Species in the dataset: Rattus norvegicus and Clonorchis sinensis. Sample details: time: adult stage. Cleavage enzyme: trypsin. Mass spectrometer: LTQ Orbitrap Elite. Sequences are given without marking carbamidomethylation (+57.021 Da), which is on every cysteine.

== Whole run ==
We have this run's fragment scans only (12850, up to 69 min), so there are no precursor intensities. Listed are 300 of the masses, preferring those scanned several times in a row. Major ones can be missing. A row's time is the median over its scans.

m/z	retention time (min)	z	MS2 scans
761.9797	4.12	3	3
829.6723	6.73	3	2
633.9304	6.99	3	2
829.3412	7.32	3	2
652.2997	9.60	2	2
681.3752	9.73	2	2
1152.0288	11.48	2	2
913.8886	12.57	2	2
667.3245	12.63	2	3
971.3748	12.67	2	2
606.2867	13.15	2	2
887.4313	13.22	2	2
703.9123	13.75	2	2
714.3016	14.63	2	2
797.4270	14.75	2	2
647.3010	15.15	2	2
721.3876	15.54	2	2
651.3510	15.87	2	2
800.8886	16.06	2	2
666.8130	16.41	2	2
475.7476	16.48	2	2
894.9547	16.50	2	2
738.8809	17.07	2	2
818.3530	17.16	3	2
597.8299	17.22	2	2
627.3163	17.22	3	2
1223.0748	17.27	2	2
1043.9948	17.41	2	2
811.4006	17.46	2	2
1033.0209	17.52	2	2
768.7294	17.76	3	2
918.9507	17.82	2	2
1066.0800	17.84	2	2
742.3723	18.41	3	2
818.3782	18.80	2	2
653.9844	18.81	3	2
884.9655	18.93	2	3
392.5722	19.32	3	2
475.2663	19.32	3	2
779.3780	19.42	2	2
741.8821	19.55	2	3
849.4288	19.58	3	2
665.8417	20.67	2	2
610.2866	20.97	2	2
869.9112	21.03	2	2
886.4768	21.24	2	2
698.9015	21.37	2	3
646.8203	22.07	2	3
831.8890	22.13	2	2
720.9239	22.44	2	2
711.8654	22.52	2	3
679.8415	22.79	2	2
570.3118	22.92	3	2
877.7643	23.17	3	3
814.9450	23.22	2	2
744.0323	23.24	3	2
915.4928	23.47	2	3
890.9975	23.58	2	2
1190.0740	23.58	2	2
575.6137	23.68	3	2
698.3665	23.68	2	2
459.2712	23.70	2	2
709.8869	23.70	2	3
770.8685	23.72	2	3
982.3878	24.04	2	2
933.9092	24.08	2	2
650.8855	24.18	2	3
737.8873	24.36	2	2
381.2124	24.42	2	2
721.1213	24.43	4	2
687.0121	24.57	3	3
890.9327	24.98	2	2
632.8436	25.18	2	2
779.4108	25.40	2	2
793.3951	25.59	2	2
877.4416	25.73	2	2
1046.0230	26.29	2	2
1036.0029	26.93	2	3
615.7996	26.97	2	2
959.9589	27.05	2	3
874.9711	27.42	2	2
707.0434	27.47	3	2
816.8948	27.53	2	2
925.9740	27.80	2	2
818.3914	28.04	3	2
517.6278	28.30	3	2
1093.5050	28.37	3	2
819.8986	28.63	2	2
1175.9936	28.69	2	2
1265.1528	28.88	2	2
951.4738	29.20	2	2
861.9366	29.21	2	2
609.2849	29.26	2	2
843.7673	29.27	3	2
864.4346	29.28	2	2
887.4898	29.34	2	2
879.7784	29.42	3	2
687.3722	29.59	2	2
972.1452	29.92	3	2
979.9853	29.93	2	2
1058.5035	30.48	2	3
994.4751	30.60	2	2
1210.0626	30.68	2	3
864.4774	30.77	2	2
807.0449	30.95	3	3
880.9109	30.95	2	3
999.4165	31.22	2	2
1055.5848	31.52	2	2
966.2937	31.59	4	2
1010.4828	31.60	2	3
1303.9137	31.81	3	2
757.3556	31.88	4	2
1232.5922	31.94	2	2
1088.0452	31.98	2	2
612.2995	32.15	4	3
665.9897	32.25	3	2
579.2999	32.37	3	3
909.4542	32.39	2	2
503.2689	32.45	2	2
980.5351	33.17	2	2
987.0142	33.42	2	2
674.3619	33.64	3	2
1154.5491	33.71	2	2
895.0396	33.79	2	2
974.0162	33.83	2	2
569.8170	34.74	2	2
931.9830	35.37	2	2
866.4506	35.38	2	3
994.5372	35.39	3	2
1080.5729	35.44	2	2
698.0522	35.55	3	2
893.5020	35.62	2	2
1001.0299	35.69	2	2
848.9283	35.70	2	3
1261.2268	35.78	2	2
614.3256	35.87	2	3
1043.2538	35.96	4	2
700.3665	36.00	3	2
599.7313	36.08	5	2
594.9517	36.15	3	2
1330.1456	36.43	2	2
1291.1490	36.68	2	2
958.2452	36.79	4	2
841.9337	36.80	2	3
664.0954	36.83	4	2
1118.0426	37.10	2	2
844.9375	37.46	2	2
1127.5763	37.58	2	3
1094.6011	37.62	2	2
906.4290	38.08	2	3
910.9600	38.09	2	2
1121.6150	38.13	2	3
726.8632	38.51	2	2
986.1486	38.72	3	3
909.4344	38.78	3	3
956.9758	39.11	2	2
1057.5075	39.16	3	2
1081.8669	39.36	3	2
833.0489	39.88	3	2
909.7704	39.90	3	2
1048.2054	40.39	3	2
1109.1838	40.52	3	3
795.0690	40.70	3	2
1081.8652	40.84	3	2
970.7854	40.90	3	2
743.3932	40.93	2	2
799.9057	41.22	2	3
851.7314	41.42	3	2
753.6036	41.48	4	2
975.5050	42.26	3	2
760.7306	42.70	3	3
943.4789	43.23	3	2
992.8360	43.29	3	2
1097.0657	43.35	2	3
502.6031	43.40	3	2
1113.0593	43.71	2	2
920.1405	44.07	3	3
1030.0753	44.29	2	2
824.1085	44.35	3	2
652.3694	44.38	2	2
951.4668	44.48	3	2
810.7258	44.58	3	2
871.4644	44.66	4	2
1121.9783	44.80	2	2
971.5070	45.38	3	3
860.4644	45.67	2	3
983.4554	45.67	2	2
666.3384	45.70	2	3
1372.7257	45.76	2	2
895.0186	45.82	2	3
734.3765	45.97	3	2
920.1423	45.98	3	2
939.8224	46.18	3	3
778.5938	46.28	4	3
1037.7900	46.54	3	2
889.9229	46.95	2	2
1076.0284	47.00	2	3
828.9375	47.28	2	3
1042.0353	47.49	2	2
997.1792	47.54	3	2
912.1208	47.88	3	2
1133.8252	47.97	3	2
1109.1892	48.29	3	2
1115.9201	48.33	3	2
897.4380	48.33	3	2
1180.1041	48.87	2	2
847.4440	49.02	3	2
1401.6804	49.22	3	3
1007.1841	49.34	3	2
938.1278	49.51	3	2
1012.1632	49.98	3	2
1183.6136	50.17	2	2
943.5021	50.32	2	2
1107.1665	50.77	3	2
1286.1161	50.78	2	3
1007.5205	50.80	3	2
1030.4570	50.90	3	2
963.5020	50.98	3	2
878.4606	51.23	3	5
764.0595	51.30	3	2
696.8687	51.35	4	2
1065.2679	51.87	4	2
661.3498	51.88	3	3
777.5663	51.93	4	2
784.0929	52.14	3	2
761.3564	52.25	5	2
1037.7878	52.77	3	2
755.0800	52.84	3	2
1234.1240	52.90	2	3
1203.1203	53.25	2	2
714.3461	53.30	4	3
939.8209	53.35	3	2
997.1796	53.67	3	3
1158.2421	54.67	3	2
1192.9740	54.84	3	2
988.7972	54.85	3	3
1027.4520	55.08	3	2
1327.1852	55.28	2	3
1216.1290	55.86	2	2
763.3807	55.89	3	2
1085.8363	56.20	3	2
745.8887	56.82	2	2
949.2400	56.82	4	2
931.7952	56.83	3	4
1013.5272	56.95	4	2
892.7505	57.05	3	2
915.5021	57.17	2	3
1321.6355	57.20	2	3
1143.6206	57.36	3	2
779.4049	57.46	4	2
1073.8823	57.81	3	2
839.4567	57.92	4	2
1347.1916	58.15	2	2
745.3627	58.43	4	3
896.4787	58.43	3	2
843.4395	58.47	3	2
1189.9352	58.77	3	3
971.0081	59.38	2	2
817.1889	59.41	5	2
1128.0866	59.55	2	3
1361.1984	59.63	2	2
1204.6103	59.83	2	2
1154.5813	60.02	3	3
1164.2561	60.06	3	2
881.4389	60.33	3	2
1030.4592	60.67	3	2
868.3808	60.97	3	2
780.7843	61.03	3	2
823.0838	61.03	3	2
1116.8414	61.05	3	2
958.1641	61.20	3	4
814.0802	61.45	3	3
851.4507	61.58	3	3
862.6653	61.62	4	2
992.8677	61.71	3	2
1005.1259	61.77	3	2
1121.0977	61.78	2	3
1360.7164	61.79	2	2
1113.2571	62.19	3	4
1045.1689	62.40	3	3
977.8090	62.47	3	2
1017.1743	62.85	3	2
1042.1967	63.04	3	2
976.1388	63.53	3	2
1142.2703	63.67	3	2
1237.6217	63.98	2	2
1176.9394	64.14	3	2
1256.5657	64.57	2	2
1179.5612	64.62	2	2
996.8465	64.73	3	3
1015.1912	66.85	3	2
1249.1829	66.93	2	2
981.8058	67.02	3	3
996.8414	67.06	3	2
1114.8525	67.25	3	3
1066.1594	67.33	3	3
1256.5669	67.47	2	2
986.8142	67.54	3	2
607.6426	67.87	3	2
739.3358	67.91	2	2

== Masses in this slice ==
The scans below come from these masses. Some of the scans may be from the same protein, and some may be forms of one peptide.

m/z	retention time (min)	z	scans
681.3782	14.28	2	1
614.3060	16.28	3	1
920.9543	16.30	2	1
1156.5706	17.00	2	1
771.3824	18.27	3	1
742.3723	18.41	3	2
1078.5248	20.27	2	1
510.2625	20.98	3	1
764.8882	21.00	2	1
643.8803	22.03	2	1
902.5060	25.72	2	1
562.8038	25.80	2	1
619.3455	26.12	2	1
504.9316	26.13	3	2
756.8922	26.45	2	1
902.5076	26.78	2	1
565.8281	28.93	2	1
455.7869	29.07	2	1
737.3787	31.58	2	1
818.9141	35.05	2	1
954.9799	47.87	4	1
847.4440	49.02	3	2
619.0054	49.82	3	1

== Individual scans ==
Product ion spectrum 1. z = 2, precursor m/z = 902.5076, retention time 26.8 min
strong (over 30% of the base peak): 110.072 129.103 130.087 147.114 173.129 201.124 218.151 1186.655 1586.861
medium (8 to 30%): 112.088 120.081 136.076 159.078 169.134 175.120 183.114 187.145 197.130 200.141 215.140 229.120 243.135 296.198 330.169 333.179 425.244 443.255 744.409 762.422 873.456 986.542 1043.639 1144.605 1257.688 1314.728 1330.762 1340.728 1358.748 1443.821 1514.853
Peak annotations: y1 at 147.114, y2 at 218.151, y3 at 333.179, b2 at 201.124, b4 at 443.255, b6 at 762.422, b10 at 1186.655, b11 at 1257.688, b12 at 1358.748, b14 at 1586.861, y1-H2O at 129.103, y1-NH3 at 130.087, y2-H2O at 200.141, b2-H2O at 183.114, b3-H2O at 296.198, b4-H2O at 425.244, b6-H2O at 744.409, b12-H2O at 1340.728, a2 at 173.129, internal-PV-CO at 169.134, internal-TL-CO at 187.145, internal-PV at 197.130, internal-TL at 215.140, internal-ID at 229.120, internal-LE at 243.135, internal-TLD at 330.169, imm. R-NH3 at 112.088, imm. Y at 136.076
Best candidate: VTLEYRPVIDATLDAK, 99%
From: Succinate dehydrogenase flavoprotein subunit 1 SDH1 (CSKR_112810, A0A8T1MTS0)

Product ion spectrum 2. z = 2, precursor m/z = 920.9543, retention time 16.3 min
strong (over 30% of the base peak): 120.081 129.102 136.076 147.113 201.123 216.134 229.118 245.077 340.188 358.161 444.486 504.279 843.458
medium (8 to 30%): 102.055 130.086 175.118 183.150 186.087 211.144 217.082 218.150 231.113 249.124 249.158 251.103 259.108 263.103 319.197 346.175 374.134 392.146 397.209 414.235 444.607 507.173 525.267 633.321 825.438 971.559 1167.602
Peak annotations: y1 at 147.113, y2 at 218.150, y3 at 319.197, y5 at 504.279, y6 at 633.321, y8 at 843.458, y9 at 971.559, b2 at 229.118, b3 at 358.161, y1-H2O at 129.102, y1-NH3 at 130.086, a2 at 201.123, internal-PL-CO at 183.150, internal-GQ at 186.087, internal-PL at 211.144, internal-SK at 216.134, internal-DE-CO at 217.082, internal-DE at 245.077, internal-YS at 251.103, internal-FD at 263.103, internal-PLE at 340.188, internal-DEF-H2O at 374.134, internal-DEF at 392.146, internal-PLEG at 397.209, internal-DEFD at 507.173, internal-PLEGQ at 525.267, imm. E at 102.055, imm. F at 120.081, imm. Y at 136.076
Best candidate: IDEFDYSKPLEGQTAK, 99%
From: Succinate dehydrogenase flavoprotein subunit 1 SDH1 (CSKR_112810, A0A8T1MTS0)

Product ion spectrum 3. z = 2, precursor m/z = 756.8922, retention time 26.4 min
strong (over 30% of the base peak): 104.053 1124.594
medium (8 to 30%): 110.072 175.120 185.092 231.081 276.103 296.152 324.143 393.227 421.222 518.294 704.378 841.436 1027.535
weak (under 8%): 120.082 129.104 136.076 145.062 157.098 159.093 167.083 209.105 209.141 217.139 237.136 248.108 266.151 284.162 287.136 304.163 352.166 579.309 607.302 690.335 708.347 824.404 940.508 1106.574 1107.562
Peak annotations: y1 at 175.120, y2 at 304.163, y4 at 518.294, y5 at 704.378, y6 at 841.436, y6^2 at 421.222, y7 at 940.508, y8 at 1027.535, y9 at 1124.594, b2 at 145.062, b3 at 276.103, y2-NH3 at 287.136, y6-NH3 at 824.404, y9-H2O at 1106.574, y9-NH3 at 1107.562, a3 at 248.108, internal-PS-CO at 157.098, internal-PS-H2O at 167.083, internal-PS at 185.092, internal-VH-CO at 209.141, internal-VH at 237.136, internal-PSV-H2O at 266.151, internal-PSV at 284.162, internal-PSVHW at 607.302, internal-PSVHWT at 708.347, imm. M at 104.053, imm. H at 110.072, imm. W at 159.093
Best candidate: SGMLPSVHWTIER, 99%
From: Succinate dehydrogenase flavoprotein subunit 4 SDH4 (CSKR_102019, A0A8T1MXC2)

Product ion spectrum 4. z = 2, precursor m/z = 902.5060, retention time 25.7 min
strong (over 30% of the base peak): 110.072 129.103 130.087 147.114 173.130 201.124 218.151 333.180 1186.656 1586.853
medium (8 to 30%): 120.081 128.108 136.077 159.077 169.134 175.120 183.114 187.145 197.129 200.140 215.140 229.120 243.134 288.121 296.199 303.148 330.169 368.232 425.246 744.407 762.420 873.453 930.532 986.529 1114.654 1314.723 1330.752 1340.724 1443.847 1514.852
Same precursor as scan 1. The peaks in common include scan 1's b2, b6, b10, b14, y1, y2 and y3.
Peak annotations: y1 at 147.114, y2 at 218.151, y3 at 333.180, b2 at 201.124, b6 at 762.420, b10 at 1186.656, b14 at 1586.853, y1-H2O at 129.103, y1-NH3 at 130.087, y2-H2O at 200.140, b2-H2O at 183.114, b3-H2O at 296.199, b4-H2O at 425.246, b6-H2O at 744.407, b12-H2O at 1340.724, a2 at 173.130, internal-PV-CO at 169.134, internal-TL-CO at 187.145, internal-PV at 197.129, internal-TL at 215.140, internal-ID at 229.120, internal-LE at 243.134, internal-DAT at 288.121, internal-TLD at 330.169, imm. Y at 136.077
Best candidate: VTLEYRPVIDATLDAK, 90%
From: Succinate dehydrogenase flavoprotein subunit 1 SDH1 (CSKR_112810, A0A8T1MTS0)

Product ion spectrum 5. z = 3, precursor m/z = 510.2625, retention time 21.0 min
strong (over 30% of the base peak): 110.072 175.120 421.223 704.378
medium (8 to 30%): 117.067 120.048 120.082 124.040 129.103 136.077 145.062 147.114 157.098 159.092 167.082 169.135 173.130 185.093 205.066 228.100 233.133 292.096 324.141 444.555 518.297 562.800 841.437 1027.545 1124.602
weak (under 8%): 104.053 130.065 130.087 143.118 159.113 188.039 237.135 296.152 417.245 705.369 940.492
Relative to scan 3, the neutral mass is about 16.00 Da heavier. Recurring here: scan 3's b2, y1, y4, y5, y6, y6^2, y8 and y9. Shifted by that mass: that scan's b3 to 292.096.
Peak annotations: y1 at 175.120, y3 at 417.245, y4 at 518.297, y5 at 704.378, y6 at 841.437, y6^2 at 421.223, y8 at 1027.545, y9 at 1124.602, y9^2 at 562.800, b2 at 145.062, b3 at 292.096, b3-CH4SO at 228.100, a2 at 117.067, internal-PS-CO at 157.098, internal-PS-H2O at 167.082, internal-PS at 185.093, internal-GM[+15.9949] at 205.066, internal-VH at 237.135, imm. M at 104.053, imm. H at 110.072, imm. W at 159.092
Best candidate: SGM[+15.9949]LPSVHWTIER, 99%
From: Succinate dehydrogenase flavoprotein subunit 4 SDH4 (CSKR_102019, A0A8T1MXC2)

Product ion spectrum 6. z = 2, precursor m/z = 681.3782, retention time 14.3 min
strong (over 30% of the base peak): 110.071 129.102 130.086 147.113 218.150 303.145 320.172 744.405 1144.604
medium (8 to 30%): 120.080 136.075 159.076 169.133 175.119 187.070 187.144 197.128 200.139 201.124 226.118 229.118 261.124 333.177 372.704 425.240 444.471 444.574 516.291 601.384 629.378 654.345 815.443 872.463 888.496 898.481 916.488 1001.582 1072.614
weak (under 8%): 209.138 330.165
Against scan 4, this peptide measures about 442.26 Da lighter. The peaks in common include scan 4's y1, y2 and y3. Shifted by that mass: scan 4's b6 to 320.172 (b2 here), b10 to 744.405 (b6 here), b14 to 1144.604 (b10 here).
Peak annotations: y1 at 147.113, y2 at 218.150, y3 at 333.177, b2 at 320.172, b4 at 516.291, b5 at 629.378, b6 at 744.405, b6^2 at 372.704, b7 at 815.443, b8 at 916.488, b10 at 1144.604, y1-H2O at 129.102, y1-NH3 at 130.086, y2-H2O at 200.139, y2-NH3 at 201.124, b2-NH3 at 303.145, b8-H2O at 898.481, a5 at 601.384, a8 at 888.496, internal-DA-CO at 159.076, internal-PV-CO at 169.133, internal-DA at 187.070, internal-PV at 197.128, internal-ID at 229.118, internal-TLD at 330.165, internal-PVID at 425.240, imm. Y at 136.075
Best candidate: YRPVIDATLDAK, 99%
From: Succinate dehydrogenase flavoprotein subunit 1 SDH1 (CSKR_112810, A0A8T1MTS0)

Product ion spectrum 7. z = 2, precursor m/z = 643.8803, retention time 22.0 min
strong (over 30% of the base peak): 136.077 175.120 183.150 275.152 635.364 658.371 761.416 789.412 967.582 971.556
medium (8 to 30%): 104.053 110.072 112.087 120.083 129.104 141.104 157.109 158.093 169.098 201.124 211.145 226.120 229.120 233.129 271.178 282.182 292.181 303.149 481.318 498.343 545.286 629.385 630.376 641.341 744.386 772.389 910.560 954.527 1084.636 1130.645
Peak annotations: y1 at 175.120, y4 at 498.343, y5 at 629.385, y8 at 910.560, y9 at 967.582, y10 at 1130.645, b5 at 545.286, b6 at 658.371, b7 at 789.412, y1-H2O at 157.109, y1-NH3 at 158.093, y2-NH3 at 271.178, y4-NH3 at 481.318, b2-NH3 at 303.149, b6-NH3 at 641.341, b7-NH3 at 772.389, a2 at 292.181, a6 at 630.376, a7 at 761.416, parent-NH3^2 at 635.364, internal-PA-CO at 141.104, internal-PA at 169.098, internal-PI-CO at 183.150, internal-PI at 211.145, internal-GPA at 226.120, internal-PAL at 282.182, imm. M at 104.053, imm. R-NH3 at 112.087, imm. Y at 136.077
Best candidate: RYGPALMPILR, 99%
From: Succinate dehydrogenase flavoprotein subunit 4 SDH4 (CSKR_102019, A0A8T1MXC2)

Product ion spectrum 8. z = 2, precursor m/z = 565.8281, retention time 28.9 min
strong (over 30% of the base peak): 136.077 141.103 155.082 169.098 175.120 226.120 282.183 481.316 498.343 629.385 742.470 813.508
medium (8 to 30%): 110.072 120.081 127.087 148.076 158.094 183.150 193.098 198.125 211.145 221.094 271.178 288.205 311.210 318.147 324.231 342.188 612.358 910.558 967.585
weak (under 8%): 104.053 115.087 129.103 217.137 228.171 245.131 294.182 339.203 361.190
Compared with scan 7, the neutral mass is about 156.10 Da lighter. The peaks in common include that scan's y1, y4, y5, y8 and y9.
Peak annotations: y1 at 175.120, y2 at 288.205, y4 at 498.343, y5 at 629.385, y6 at 742.470, y7 at 813.508, y8 at 910.558, y9 at 967.585, b2 at 221.094, b3 at 318.147, y1-NH3 at 158.094, y2-NH3 at 271.178, y4-NH3 at 481.316, y5-NH3 at 612.358, a2 at 193.098, internal-GP-CO at 127.087, internal-PA-CO at 141.103, internal-GP at 155.082, internal-PA at 169.098, internal-PI-CO at 183.150, internal-PI at 211.145, internal-GPA at 226.120, internal-PAL at 282.183, internal-PIL at 324.231, internal-GPAL at 339.203, internal-LMP at 342.188, imm. M at 104.053, imm. Y at 136.077
Best candidate: YGPALMPILR, 99%
From: Succinate dehydrogenase flavoprotein subunit 4 SDH4 (CSKR_102019, A0A8T1MXC2)

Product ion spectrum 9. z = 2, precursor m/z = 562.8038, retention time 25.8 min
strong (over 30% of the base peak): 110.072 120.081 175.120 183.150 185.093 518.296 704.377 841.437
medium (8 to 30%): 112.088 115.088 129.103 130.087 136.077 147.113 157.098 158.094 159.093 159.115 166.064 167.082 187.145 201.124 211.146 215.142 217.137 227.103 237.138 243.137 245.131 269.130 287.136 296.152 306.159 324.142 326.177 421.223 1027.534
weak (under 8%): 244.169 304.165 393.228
Compared with scan 3, this peptide measures about 388.18 Da lighter. Shared peaks include scan 3's y1, y2, y4, y5, y6 and y8.
Peak annotations: y1 at 175.120, y2 at 304.165, y4 at 518.296, y5 at 704.377, y6 at 841.437, y8 at 1027.534, b2 at 185.093, b4 at 421.223, y1-NH3 at 158.094, y2-NH3 at 287.136, b2-H2O at 167.082, a2 at 157.098, a4 at 393.228, internal-TI-CO at 187.145, internal-TI at 215.142, internal-VH at 237.138, internal-IE at 243.137, imm. H at 110.072, imm. R-NH3 at 112.088, imm. W at 159.093
Best candidate: PSVHWTIER, 99%
From: Succinate dehydrogenase flavoprotein subunit 4 SDH4 (CSKR_102019, A0A8T1MXC2)

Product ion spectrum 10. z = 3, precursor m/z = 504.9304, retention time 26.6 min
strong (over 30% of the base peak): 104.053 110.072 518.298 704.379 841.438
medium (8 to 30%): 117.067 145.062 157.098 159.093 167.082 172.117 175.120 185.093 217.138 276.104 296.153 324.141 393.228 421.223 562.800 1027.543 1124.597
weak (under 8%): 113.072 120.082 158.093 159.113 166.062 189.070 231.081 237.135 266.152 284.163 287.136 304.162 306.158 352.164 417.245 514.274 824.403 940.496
Same neutral mass as scan 3, at another charge and at about the same time. Recurring here: scan 3's y1, y2, y4, y5, y6, y6^2, y8 and y9.
Peak annotations: y1 at 175.120, y2 at 304.162, y3 at 417.245, y4 at 518.298, y5 at 704.379, y6 at 841.438, y6^2 at 421.223, y8 at 1027.543, y8^2 at 514.274, y9 at 1124.597, y9^2 at 562.800, b2 at 145.062, b3 at 276.104, y1-NH3 at 158.093, y2-NH3 at 287.136, y6-NH3 at 824.403, a2 at 117.067, internal-PS-CO at 157.098, internal-PS-H2O at 167.082, internal-PS at 185.093, internal-GM at 189.070, internal-VH at 237.135, internal-PSV-H2O at 266.152, internal-PSV at 284.163, imm. M at 104.053, imm. H at 110.072, imm. W at 159.093
Best candidate: SGMLPSVHWTIER, 99%
From: Succinate dehydrogenase flavoprotein subunit 4 SDH4 (CSKR_102019, A0A8T1MXC2)

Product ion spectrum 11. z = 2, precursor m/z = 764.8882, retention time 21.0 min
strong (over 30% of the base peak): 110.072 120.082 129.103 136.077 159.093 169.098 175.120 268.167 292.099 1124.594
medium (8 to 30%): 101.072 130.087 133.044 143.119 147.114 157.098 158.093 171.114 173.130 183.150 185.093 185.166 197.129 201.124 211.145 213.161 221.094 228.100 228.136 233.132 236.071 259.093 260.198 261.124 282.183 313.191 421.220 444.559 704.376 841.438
The same neutral mass as scan 5, in a different charge state and at about the same time. The peaks in common include scan 5's b3, y1, y5, y6, y6^2 and y9.
Peak annotations: y1 at 175.120, y5 at 704.376, y6 at 841.438, y6^2 at 421.220, y9 at 1124.594, b3 at 292.099, y1-NH3 at 158.093, b3-CH4SO at 228.100, imm. H at 110.072, imm. W at 159.093
Best candidate: SGM[+15.9949]LPSVHWTIER, 90%
From: Succinate dehydrogenase flavoprotein subunit 4 SDH4 (CSKR_102019, A0A8T1MXC2)

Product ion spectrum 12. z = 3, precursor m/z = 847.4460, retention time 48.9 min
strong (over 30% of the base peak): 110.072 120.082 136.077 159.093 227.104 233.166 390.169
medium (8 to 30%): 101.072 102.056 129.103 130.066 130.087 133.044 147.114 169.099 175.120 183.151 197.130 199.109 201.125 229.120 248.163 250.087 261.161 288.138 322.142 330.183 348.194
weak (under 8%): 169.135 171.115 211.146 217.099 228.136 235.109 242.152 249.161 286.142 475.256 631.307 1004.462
Peak annotations: none
Best candidate: unknown

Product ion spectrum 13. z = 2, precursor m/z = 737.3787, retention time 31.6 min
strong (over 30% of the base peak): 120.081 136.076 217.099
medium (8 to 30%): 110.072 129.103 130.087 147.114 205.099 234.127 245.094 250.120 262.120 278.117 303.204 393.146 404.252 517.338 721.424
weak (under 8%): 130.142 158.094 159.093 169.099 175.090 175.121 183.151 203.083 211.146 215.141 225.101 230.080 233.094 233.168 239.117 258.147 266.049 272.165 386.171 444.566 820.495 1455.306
Peak annotations: y1 at 147.114, y3 at 303.204, y4 at 404.252, y5 at 517.338, y7 at 721.424, y8 at 820.495, b2 at 262.120, y1-H2O at 129.103, y1-NH3 at 130.087, b2-NH3 at 245.094, a2 at 234.127, internal-GF at 205.099, internal-IT at 215.141, internal-ND at 230.080, internal-NY-CO at 250.120, internal-TGV at 258.147, internal-NY at 278.117, internal-NDVG at 386.171, imm. F at 120.081, imm. Y at 136.076
Best candidate: FNYNDVGFITGVK, 99%
From: Succinate dehydrogenase flavoprotein subunit 4 SDH4 (CSKR_102019, A0A8T1MXC2)

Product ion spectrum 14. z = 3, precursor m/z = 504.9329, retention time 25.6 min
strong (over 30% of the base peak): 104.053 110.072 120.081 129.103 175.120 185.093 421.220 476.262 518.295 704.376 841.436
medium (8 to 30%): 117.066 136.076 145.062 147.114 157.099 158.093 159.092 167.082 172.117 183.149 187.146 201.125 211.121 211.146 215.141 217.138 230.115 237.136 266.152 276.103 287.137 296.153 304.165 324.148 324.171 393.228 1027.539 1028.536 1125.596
Same neutral mass as scan 3, in a different charge state. Shared peaks include scan 3's b3, y1, y2, y4, y5, y6, y6^2 and y8.
Peak annotations: y1 at 175.120, y2 at 304.165, y4 at 518.295, y5 at 704.376, y6 at 841.436, y6^2 at 421.220, y8 at 1027.539, b2 at 145.062, b3 at 276.103, y1-NH3 at 158.093, y2-NH3 at 287.137, a2 at 117.066, internal-PS-CO at 157.099, internal-PS-H2O at 167.082, internal-LP-CO at 183.149, internal-PS at 185.093, internal-TI-CO at 187.146, internal-LP at 211.146, internal-TI at 215.141, internal-VH at 237.136, internal-HW-CO at 296.153, internal-HW at 324.148, imm. M at 104.053, imm. H at 110.072, imm. W at 159.092, y8 13C at 1028.536
Best candidate: SGMLPSVHWTIER, 99%
From: Succinate dehydrogenase flavoprotein subunit 4 SDH4 (CSKR_102019, A0A8T1MXC2)

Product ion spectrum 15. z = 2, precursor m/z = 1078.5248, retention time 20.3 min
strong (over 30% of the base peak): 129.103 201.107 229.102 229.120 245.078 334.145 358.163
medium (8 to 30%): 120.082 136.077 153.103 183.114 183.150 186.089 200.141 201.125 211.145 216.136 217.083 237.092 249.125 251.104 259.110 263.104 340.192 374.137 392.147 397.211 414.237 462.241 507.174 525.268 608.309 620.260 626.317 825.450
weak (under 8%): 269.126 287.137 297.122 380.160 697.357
Peak annotations: y2 at 237.092, y3 at 334.145, y4 at 462.241, b2 at 229.120, b3 at 358.163, b5 at 620.260, a2 at 201.125, internal-GQT-H2O at 269.126, internal-GQT at 287.137, internal-PLE at 340.192, internal-DEF-H2O at 374.137, internal-DEF at 392.147, internal-PLEG at 397.211, internal-DEFD at 507.174, internal-PLEGQ at 525.268, internal-PLEGQT at 626.317, imm. F at 120.082, imm. Y at 136.077
Best candidate: IDEFDYSKPLEGQTAKPMS, 80%
From: Succinate dehydrogenase flavoprotein subunit 1 SDH1 (CSKR_112810, A0A8T1MTS0), if the peptide is right

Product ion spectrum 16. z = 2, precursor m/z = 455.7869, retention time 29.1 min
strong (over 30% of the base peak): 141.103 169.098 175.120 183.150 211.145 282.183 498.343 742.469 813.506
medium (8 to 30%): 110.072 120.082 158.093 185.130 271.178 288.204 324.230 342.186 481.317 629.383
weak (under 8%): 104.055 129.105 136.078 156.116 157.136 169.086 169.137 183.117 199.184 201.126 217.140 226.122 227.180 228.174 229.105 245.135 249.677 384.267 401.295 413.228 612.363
Relative to scan 8, this peptide measures about 220.08 Da lighter. The peaks in common include that scan's y1, y2, y4, y5, y6 and y7.
Peak annotations: y1 at 175.120, y2 at 288.204, y4 at 498.343, y4^2 at 249.677, y5 at 629.383, y6 at 742.469, y7 at 813.506, b2 at 169.098, b3 at 282.183, b4 at 413.228, y1-NH3 at 158.093, y2-NH3 at 271.178, y3-NH3 at 384.267, y4-NH3 at 481.317, y5-NH3 at 612.363, a2 at 141.103, internal-AL-CO at 157.136, internal-PI-CO at 183.150, internal-AL at 185.130, internal-PI at 211.145, internal-LM-CO at 217.140, internal-LM at 245.135, internal-PIL at 324.230, internal-LMP at 342.186, imm. M at 104.055
Best candidate: PALMPILR, 99%
From: Succinate dehydrogenase flavoprotein subunit 4 SDH4 (CSKR_102019, A0A8T1MXC2)

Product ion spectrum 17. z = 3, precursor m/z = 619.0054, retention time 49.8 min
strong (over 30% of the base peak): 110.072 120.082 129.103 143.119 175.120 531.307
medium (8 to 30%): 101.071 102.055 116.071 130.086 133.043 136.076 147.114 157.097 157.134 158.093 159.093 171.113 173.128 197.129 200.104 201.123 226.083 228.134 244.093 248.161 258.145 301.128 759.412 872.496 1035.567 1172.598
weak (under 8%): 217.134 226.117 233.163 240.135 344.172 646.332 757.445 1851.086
Peak annotations: y1 at 175.120, y4 at 531.307, y5 at 646.332, y6 at 759.412, y7 at 872.496, y8 at 1035.567, y9 at 1172.598, b2 at 171.113, b3 at 228.134, y1-NH3 at 158.093, y2-NH3 at 344.172, a2 at 143.119, internal-GV-CO at 129.103, internal-GV at 157.097, internal-EN-H2O at 226.083, internal-EN at 244.093, internal-HY at 301.128, imm. E at 102.055, imm. H at 110.072, imm. Y at 136.076, imm. W at 159.093
Best candidate: GIGVENLHYLLDGLWR, 99%
From: Malignant T-cell-amplified sequence 1 (CSKR_201142, A0A8T1MMX9)

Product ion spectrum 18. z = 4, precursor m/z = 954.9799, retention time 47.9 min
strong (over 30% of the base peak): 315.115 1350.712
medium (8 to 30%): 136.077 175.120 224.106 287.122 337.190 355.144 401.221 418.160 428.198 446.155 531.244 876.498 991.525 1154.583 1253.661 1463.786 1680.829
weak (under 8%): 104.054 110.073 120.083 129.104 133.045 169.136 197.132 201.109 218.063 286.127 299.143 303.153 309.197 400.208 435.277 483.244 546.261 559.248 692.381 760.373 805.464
Peak annotations: none
Best candidate: no peptide assigned

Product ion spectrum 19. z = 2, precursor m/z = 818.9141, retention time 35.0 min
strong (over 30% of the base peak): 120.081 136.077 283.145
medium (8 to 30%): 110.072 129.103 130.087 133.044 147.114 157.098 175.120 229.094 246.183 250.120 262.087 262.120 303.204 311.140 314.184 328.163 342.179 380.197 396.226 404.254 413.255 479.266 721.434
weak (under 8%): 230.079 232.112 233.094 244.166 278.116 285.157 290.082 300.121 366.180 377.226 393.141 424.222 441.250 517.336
Compared with scan 13, this peptide measures about 163.07 Da heavier. The peaks in common include scan 13's y1, y3, y4, y5 and y7.
Peak annotations: y1 at 147.114, y2 at 246.183, y3 at 303.204, y4 at 404.254, y5 at 517.336, y7 at 721.434, b2 at 311.140, y1-H2O at 129.103, y1-NH3 at 130.087, a2 at 283.145, internal-VG at 157.098, internal-ND at 230.079, internal-NY-CO at 250.120, internal-FN at 262.120, internal-NY at 278.116, internal-YND at 393.141, imm. F at 120.081, imm. Y at 136.077
Best candidate: YFNYNDVGFITGVK, 99%
From: Succinate dehydrogenase flavoprotein subunit 4 SDH4 (CSKR_102019, A0A8T1MXC2)

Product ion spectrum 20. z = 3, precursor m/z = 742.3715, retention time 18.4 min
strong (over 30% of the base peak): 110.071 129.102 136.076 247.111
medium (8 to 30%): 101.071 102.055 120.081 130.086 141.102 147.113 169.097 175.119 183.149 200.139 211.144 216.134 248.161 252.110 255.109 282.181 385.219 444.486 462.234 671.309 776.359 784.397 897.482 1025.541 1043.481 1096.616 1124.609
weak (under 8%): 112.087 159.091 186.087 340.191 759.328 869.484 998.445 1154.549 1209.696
Peak annotations: y2 at 247.111, b3 at 385.219, b6 at 776.359, b9 at 1154.549, b6-NH3 at 759.328, imm. Q at 101.071, imm. E at 102.055, imm. R-NH3 at 112.087, imm. F at 120.081, imm. Y at 136.076
Best candidate: RIDEFDYSKPLEGQTAKPM, 60%
From: Succinate dehydrogenase flavoprotein subunit 1 SDH1 (CSKR_112810, A0A8T1MTS0), if the peptide is right

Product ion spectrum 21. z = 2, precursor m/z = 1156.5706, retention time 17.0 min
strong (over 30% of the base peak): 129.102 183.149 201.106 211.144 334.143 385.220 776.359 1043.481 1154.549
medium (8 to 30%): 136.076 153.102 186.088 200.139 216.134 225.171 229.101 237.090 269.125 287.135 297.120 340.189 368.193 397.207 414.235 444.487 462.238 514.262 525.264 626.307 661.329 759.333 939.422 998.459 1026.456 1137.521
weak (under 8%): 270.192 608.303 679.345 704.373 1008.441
Peak annotations: y2 at 237.090, y3 at 334.143, y4 at 462.238, b2 at 270.192, b3 at 385.220, b4 at 514.262, b5 at 661.329, b6 at 776.359, b7 at 939.422, b8 at 1026.456, b9 at 1154.549, b10^2 at 626.307, b3-NH3 at 368.193, b6-NH3 at 759.333, b8-H2O at 1008.441, b9-NH3 at 1137.521, a8 at 998.459, internal-PL-CO at 183.149, internal-GQ at 186.088, internal-AK at 200.139, internal-PM-CO at 201.106, internal-PL at 211.144, internal-SK at 216.134, internal-PM at 229.101, internal-GQT-H2O at 269.125, internal-GQT at 287.135, internal-PLE at 340.189, internal-PLEG at 397.207, internal-PLEGQ at 525.264, imm. Y at 136.076
Best candidate: RIDEFDYSKPLEGQTAKPMS, 99%
From: Succinate dehydrogenase flavoprotein subunit 1 SDH1 (CSKR_112810, A0A8T1MTS0)

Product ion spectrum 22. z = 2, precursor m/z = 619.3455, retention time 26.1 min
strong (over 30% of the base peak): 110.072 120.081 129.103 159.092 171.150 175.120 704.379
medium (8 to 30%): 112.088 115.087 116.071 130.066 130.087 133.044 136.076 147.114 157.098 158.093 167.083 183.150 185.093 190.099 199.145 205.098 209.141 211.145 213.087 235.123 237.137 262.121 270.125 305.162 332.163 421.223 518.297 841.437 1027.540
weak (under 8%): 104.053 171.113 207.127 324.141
Relative to scan 9, this peptide measures about 113.08 Da heavier. Shared peaks include that scan's y1, y4, y5, y6 and y8.
Peak annotations: y1 at 175.120, y4 at 518.297, y5 at 704.379, y6 at 841.437, y6^2 at 421.223, y8 at 1027.540, b2 at 211.145, y1-NH3 at 158.093, a2 at 183.150, imm. H at 110.072, imm. R-NH3 at 112.088, imm. W at 159.092
Best candidate: LPSVHWTIER, 99%
From: Succinate dehydrogenase flavoprotein subunit 4 SDH4 (CSKR_102019, A0A8T1MXC2)

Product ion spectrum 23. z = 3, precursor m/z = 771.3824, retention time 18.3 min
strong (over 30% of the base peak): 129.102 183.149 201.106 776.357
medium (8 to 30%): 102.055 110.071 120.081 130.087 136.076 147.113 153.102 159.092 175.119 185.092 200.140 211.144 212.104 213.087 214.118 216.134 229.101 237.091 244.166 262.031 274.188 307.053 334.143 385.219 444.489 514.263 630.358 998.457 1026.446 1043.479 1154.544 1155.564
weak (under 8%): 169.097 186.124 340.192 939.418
The same neutral mass as scan 21, at another charge. Shared peaks include that scan's b3, b4, b6, b7, b8, b9, y2 and y3.
Peak annotations: y2 at 237.091, y3 at 334.143, b3 at 385.219, b4 at 514.263, b6 at 776.357, b7 at 939.418, b8 at 1026.446, b9 at 1154.544, a8 at 998.457, imm. E at 102.055, imm. F at 120.081, imm. Y at 136.076
Best candidate: RIDEFDYSKPLEGQTAKPMS, 90%
From: Succinate dehydrogenase flavoprotein subunit 1 SDH1 (CSKR_112810, A0A8T1MTS0)

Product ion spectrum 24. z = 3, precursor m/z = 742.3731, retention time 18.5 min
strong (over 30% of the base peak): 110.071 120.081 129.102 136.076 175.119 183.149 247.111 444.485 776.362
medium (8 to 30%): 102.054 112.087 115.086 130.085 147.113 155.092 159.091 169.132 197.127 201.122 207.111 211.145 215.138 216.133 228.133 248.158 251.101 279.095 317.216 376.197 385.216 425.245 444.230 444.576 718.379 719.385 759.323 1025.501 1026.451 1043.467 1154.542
Against scan 23, the neutral mass is about 87.03 Da lighter. The peaks in common include that scan's b3, b6, b8 and b9. Moved by the same mass: that scan's y3 to 247.111 (y2 here).
Peak annotations: y2 at 247.111, b3 at 385.216, b6 at 776.362, b8 at 1026.451, b9 at 1154.542, b6-NH3 at 759.323, imm. E at 102.054, imm. R-NH3 at 112.087, imm. F at 120.081, imm. Y at 136.076
Best candidate: RIDEFDYSKPLEGQTAKPM, 80%
From: Succinate dehydrogenase flavoprotein subunit 1 SDH1 (CSKR_112810, A0A8T1MTS0), if the peptide is right

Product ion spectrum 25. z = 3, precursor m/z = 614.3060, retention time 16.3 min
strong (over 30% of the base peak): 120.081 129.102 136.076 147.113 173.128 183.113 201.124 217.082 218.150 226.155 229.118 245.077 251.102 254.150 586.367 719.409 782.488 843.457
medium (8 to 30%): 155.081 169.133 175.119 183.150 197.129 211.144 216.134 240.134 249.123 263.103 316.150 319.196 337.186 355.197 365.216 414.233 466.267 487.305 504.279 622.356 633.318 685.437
Same neutral mass as scan 2, in a different charge state and at about the same time. The peaks in common include that scan's b2, y1, y2, y3, y5, y6 and y8.
Peak annotations: y1 at 147.113, y2 at 218.150, y3 at 319.196, y5 at 504.279, y6 at 633.318, y8 at 843.457, b2 at 229.118, y1-H2O at 129.102, a2 at 201.124, imm. F at 120.081, imm. Y at 136.076
Best candidate: IDEFDYSKPLEGQTAK, 90%
From: Succinate dehydrogenase flavoprotein subunit 1 SDH1 (CSKR_112810, A0A8T1MTS0)

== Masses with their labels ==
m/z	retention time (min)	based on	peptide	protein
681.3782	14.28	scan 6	YRPVIDATLDAK	Succinate dehydrogenase flavoprotein subunit 1 SDH1 (A0A8T1MTS0)
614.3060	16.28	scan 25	IDEFDYSKPLEGQTAK	Succinate dehydrogenase flavoprotein subunit 1 SDH1 (A0A8T1MTS0)
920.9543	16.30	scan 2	IDEFDYSKPLEGQTAK	Succinate dehydrogenase flavoprotein subunit 1 SDH1 (A0A8T1MTS0)
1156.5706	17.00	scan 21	RIDEFDYSKPLEGQTAKPMS	Succinate dehydrogenase flavoprotein subunit 1 SDH1 (A0A8T1MTS0)
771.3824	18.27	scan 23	RIDEFDYSKPLEGQTAKPMS	Succinate dehydrogenase flavoprotein subunit 1 SDH1 (A0A8T1MTS0)
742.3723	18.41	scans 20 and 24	RIDEFDYSKPLEGQTAKPM (uncertain)	Succinate dehydrogenase flavoprotein subunit 1 SDH1 (A0A8T1MTS0), if the peptide is right
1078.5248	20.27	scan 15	IDEFDYSKPLEGQTAKPMS (uncertain)	Succinate dehydrogenase flavoprotein subunit 1 SDH1 (A0A8T1MTS0), if the peptide is right
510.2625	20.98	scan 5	SGM[+15.9949]LPSVHWTIER	Succinate dehydrogenase flavoprotein subunit 4 SDH4 (A0A8T1MXC2)
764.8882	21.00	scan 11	SGM[+15.9949]LPSVHWTIER	Succinate dehydrogenase flavoprotein subunit 4 SDH4 (A0A8T1MXC2)
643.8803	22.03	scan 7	RYGPALMPILR	Succinate dehydrogenase flavoprotein subunit 4 SDH4 (A0A8T1MXC2)
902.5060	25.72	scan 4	VTLEYRPVIDATLDAK	Succinate dehydrogenase flavoprotein subunit 1 SDH1 (A0A8T1MTS0)
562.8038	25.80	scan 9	PSVHWTIER	Succinate dehydrogenase flavoprotein subunit 4 SDH4 (A0A8T1MXC2)
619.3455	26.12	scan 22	LPSVHWTIER	Succinate dehydrogenase flavoprotein subunit 4 SDH4 (A0A8T1MXC2)
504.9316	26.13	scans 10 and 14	SGMLPSVHWTIER	Succinate dehydrogenase flavoprotein subunit 4 SDH4 (A0A8T1MXC2)
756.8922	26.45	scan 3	SGMLPSVHWTIER	Succinate dehydrogenase flavoprotein subunit 4 SDH4 (A0A8T1MXC2)
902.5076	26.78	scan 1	VTLEYRPVIDATLDAK	Succinate dehydrogenase flavoprotein subunit 1 SDH1 (A0A8T1MTS0)
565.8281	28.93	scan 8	YGPALMPILR	Succinate dehydrogenase flavoprotein subunit 4 SDH4 (A0A8T1MXC2)
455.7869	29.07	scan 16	PALMPILR	Succinate dehydrogenase flavoprotein subunit 4 SDH4 (A0A8T1MXC2)
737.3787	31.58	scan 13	FNYNDVGFITGVK	Succinate dehydrogenase flavoprotein subunit 4 SDH4 (A0A8T1MXC2)
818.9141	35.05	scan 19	YFNYNDVGFITGVK	Succinate dehydrogenase flavoprotein subunit 4 SDH4 (A0A8T1MXC2)
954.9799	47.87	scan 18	not assigned	-
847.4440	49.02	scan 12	not assigned	-
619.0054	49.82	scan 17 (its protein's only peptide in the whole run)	GIGVENLHYLLDGLWR	Malignant T-cell-amplified sequence 1 (A0A8T1MMX9) (rests on one peptide)

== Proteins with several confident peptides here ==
- Scans 1, 2, 4, 6, 21, 23 and 25: 4 peptides of Succinate dehydrogenase flavoprotein subunit 1 SDH1 (CSKR_112810, A0A8T1MTS0). These scans cover residues 587-606 and 624-639 of its 651 residues. Scans 15, 20 and 24 may belong here too.
- Scans 3, 5, 7, 8, 9, 10, 11, 13, 14, 16, 19 and 22: 8 peptides of Succinate dehydrogenase flavoprotein subunit 4 SDH4 (CSKR_102019, A0A8T1MXC2). These scans cover residues 48-60, 109-119 and 135-148 of its 153 residues.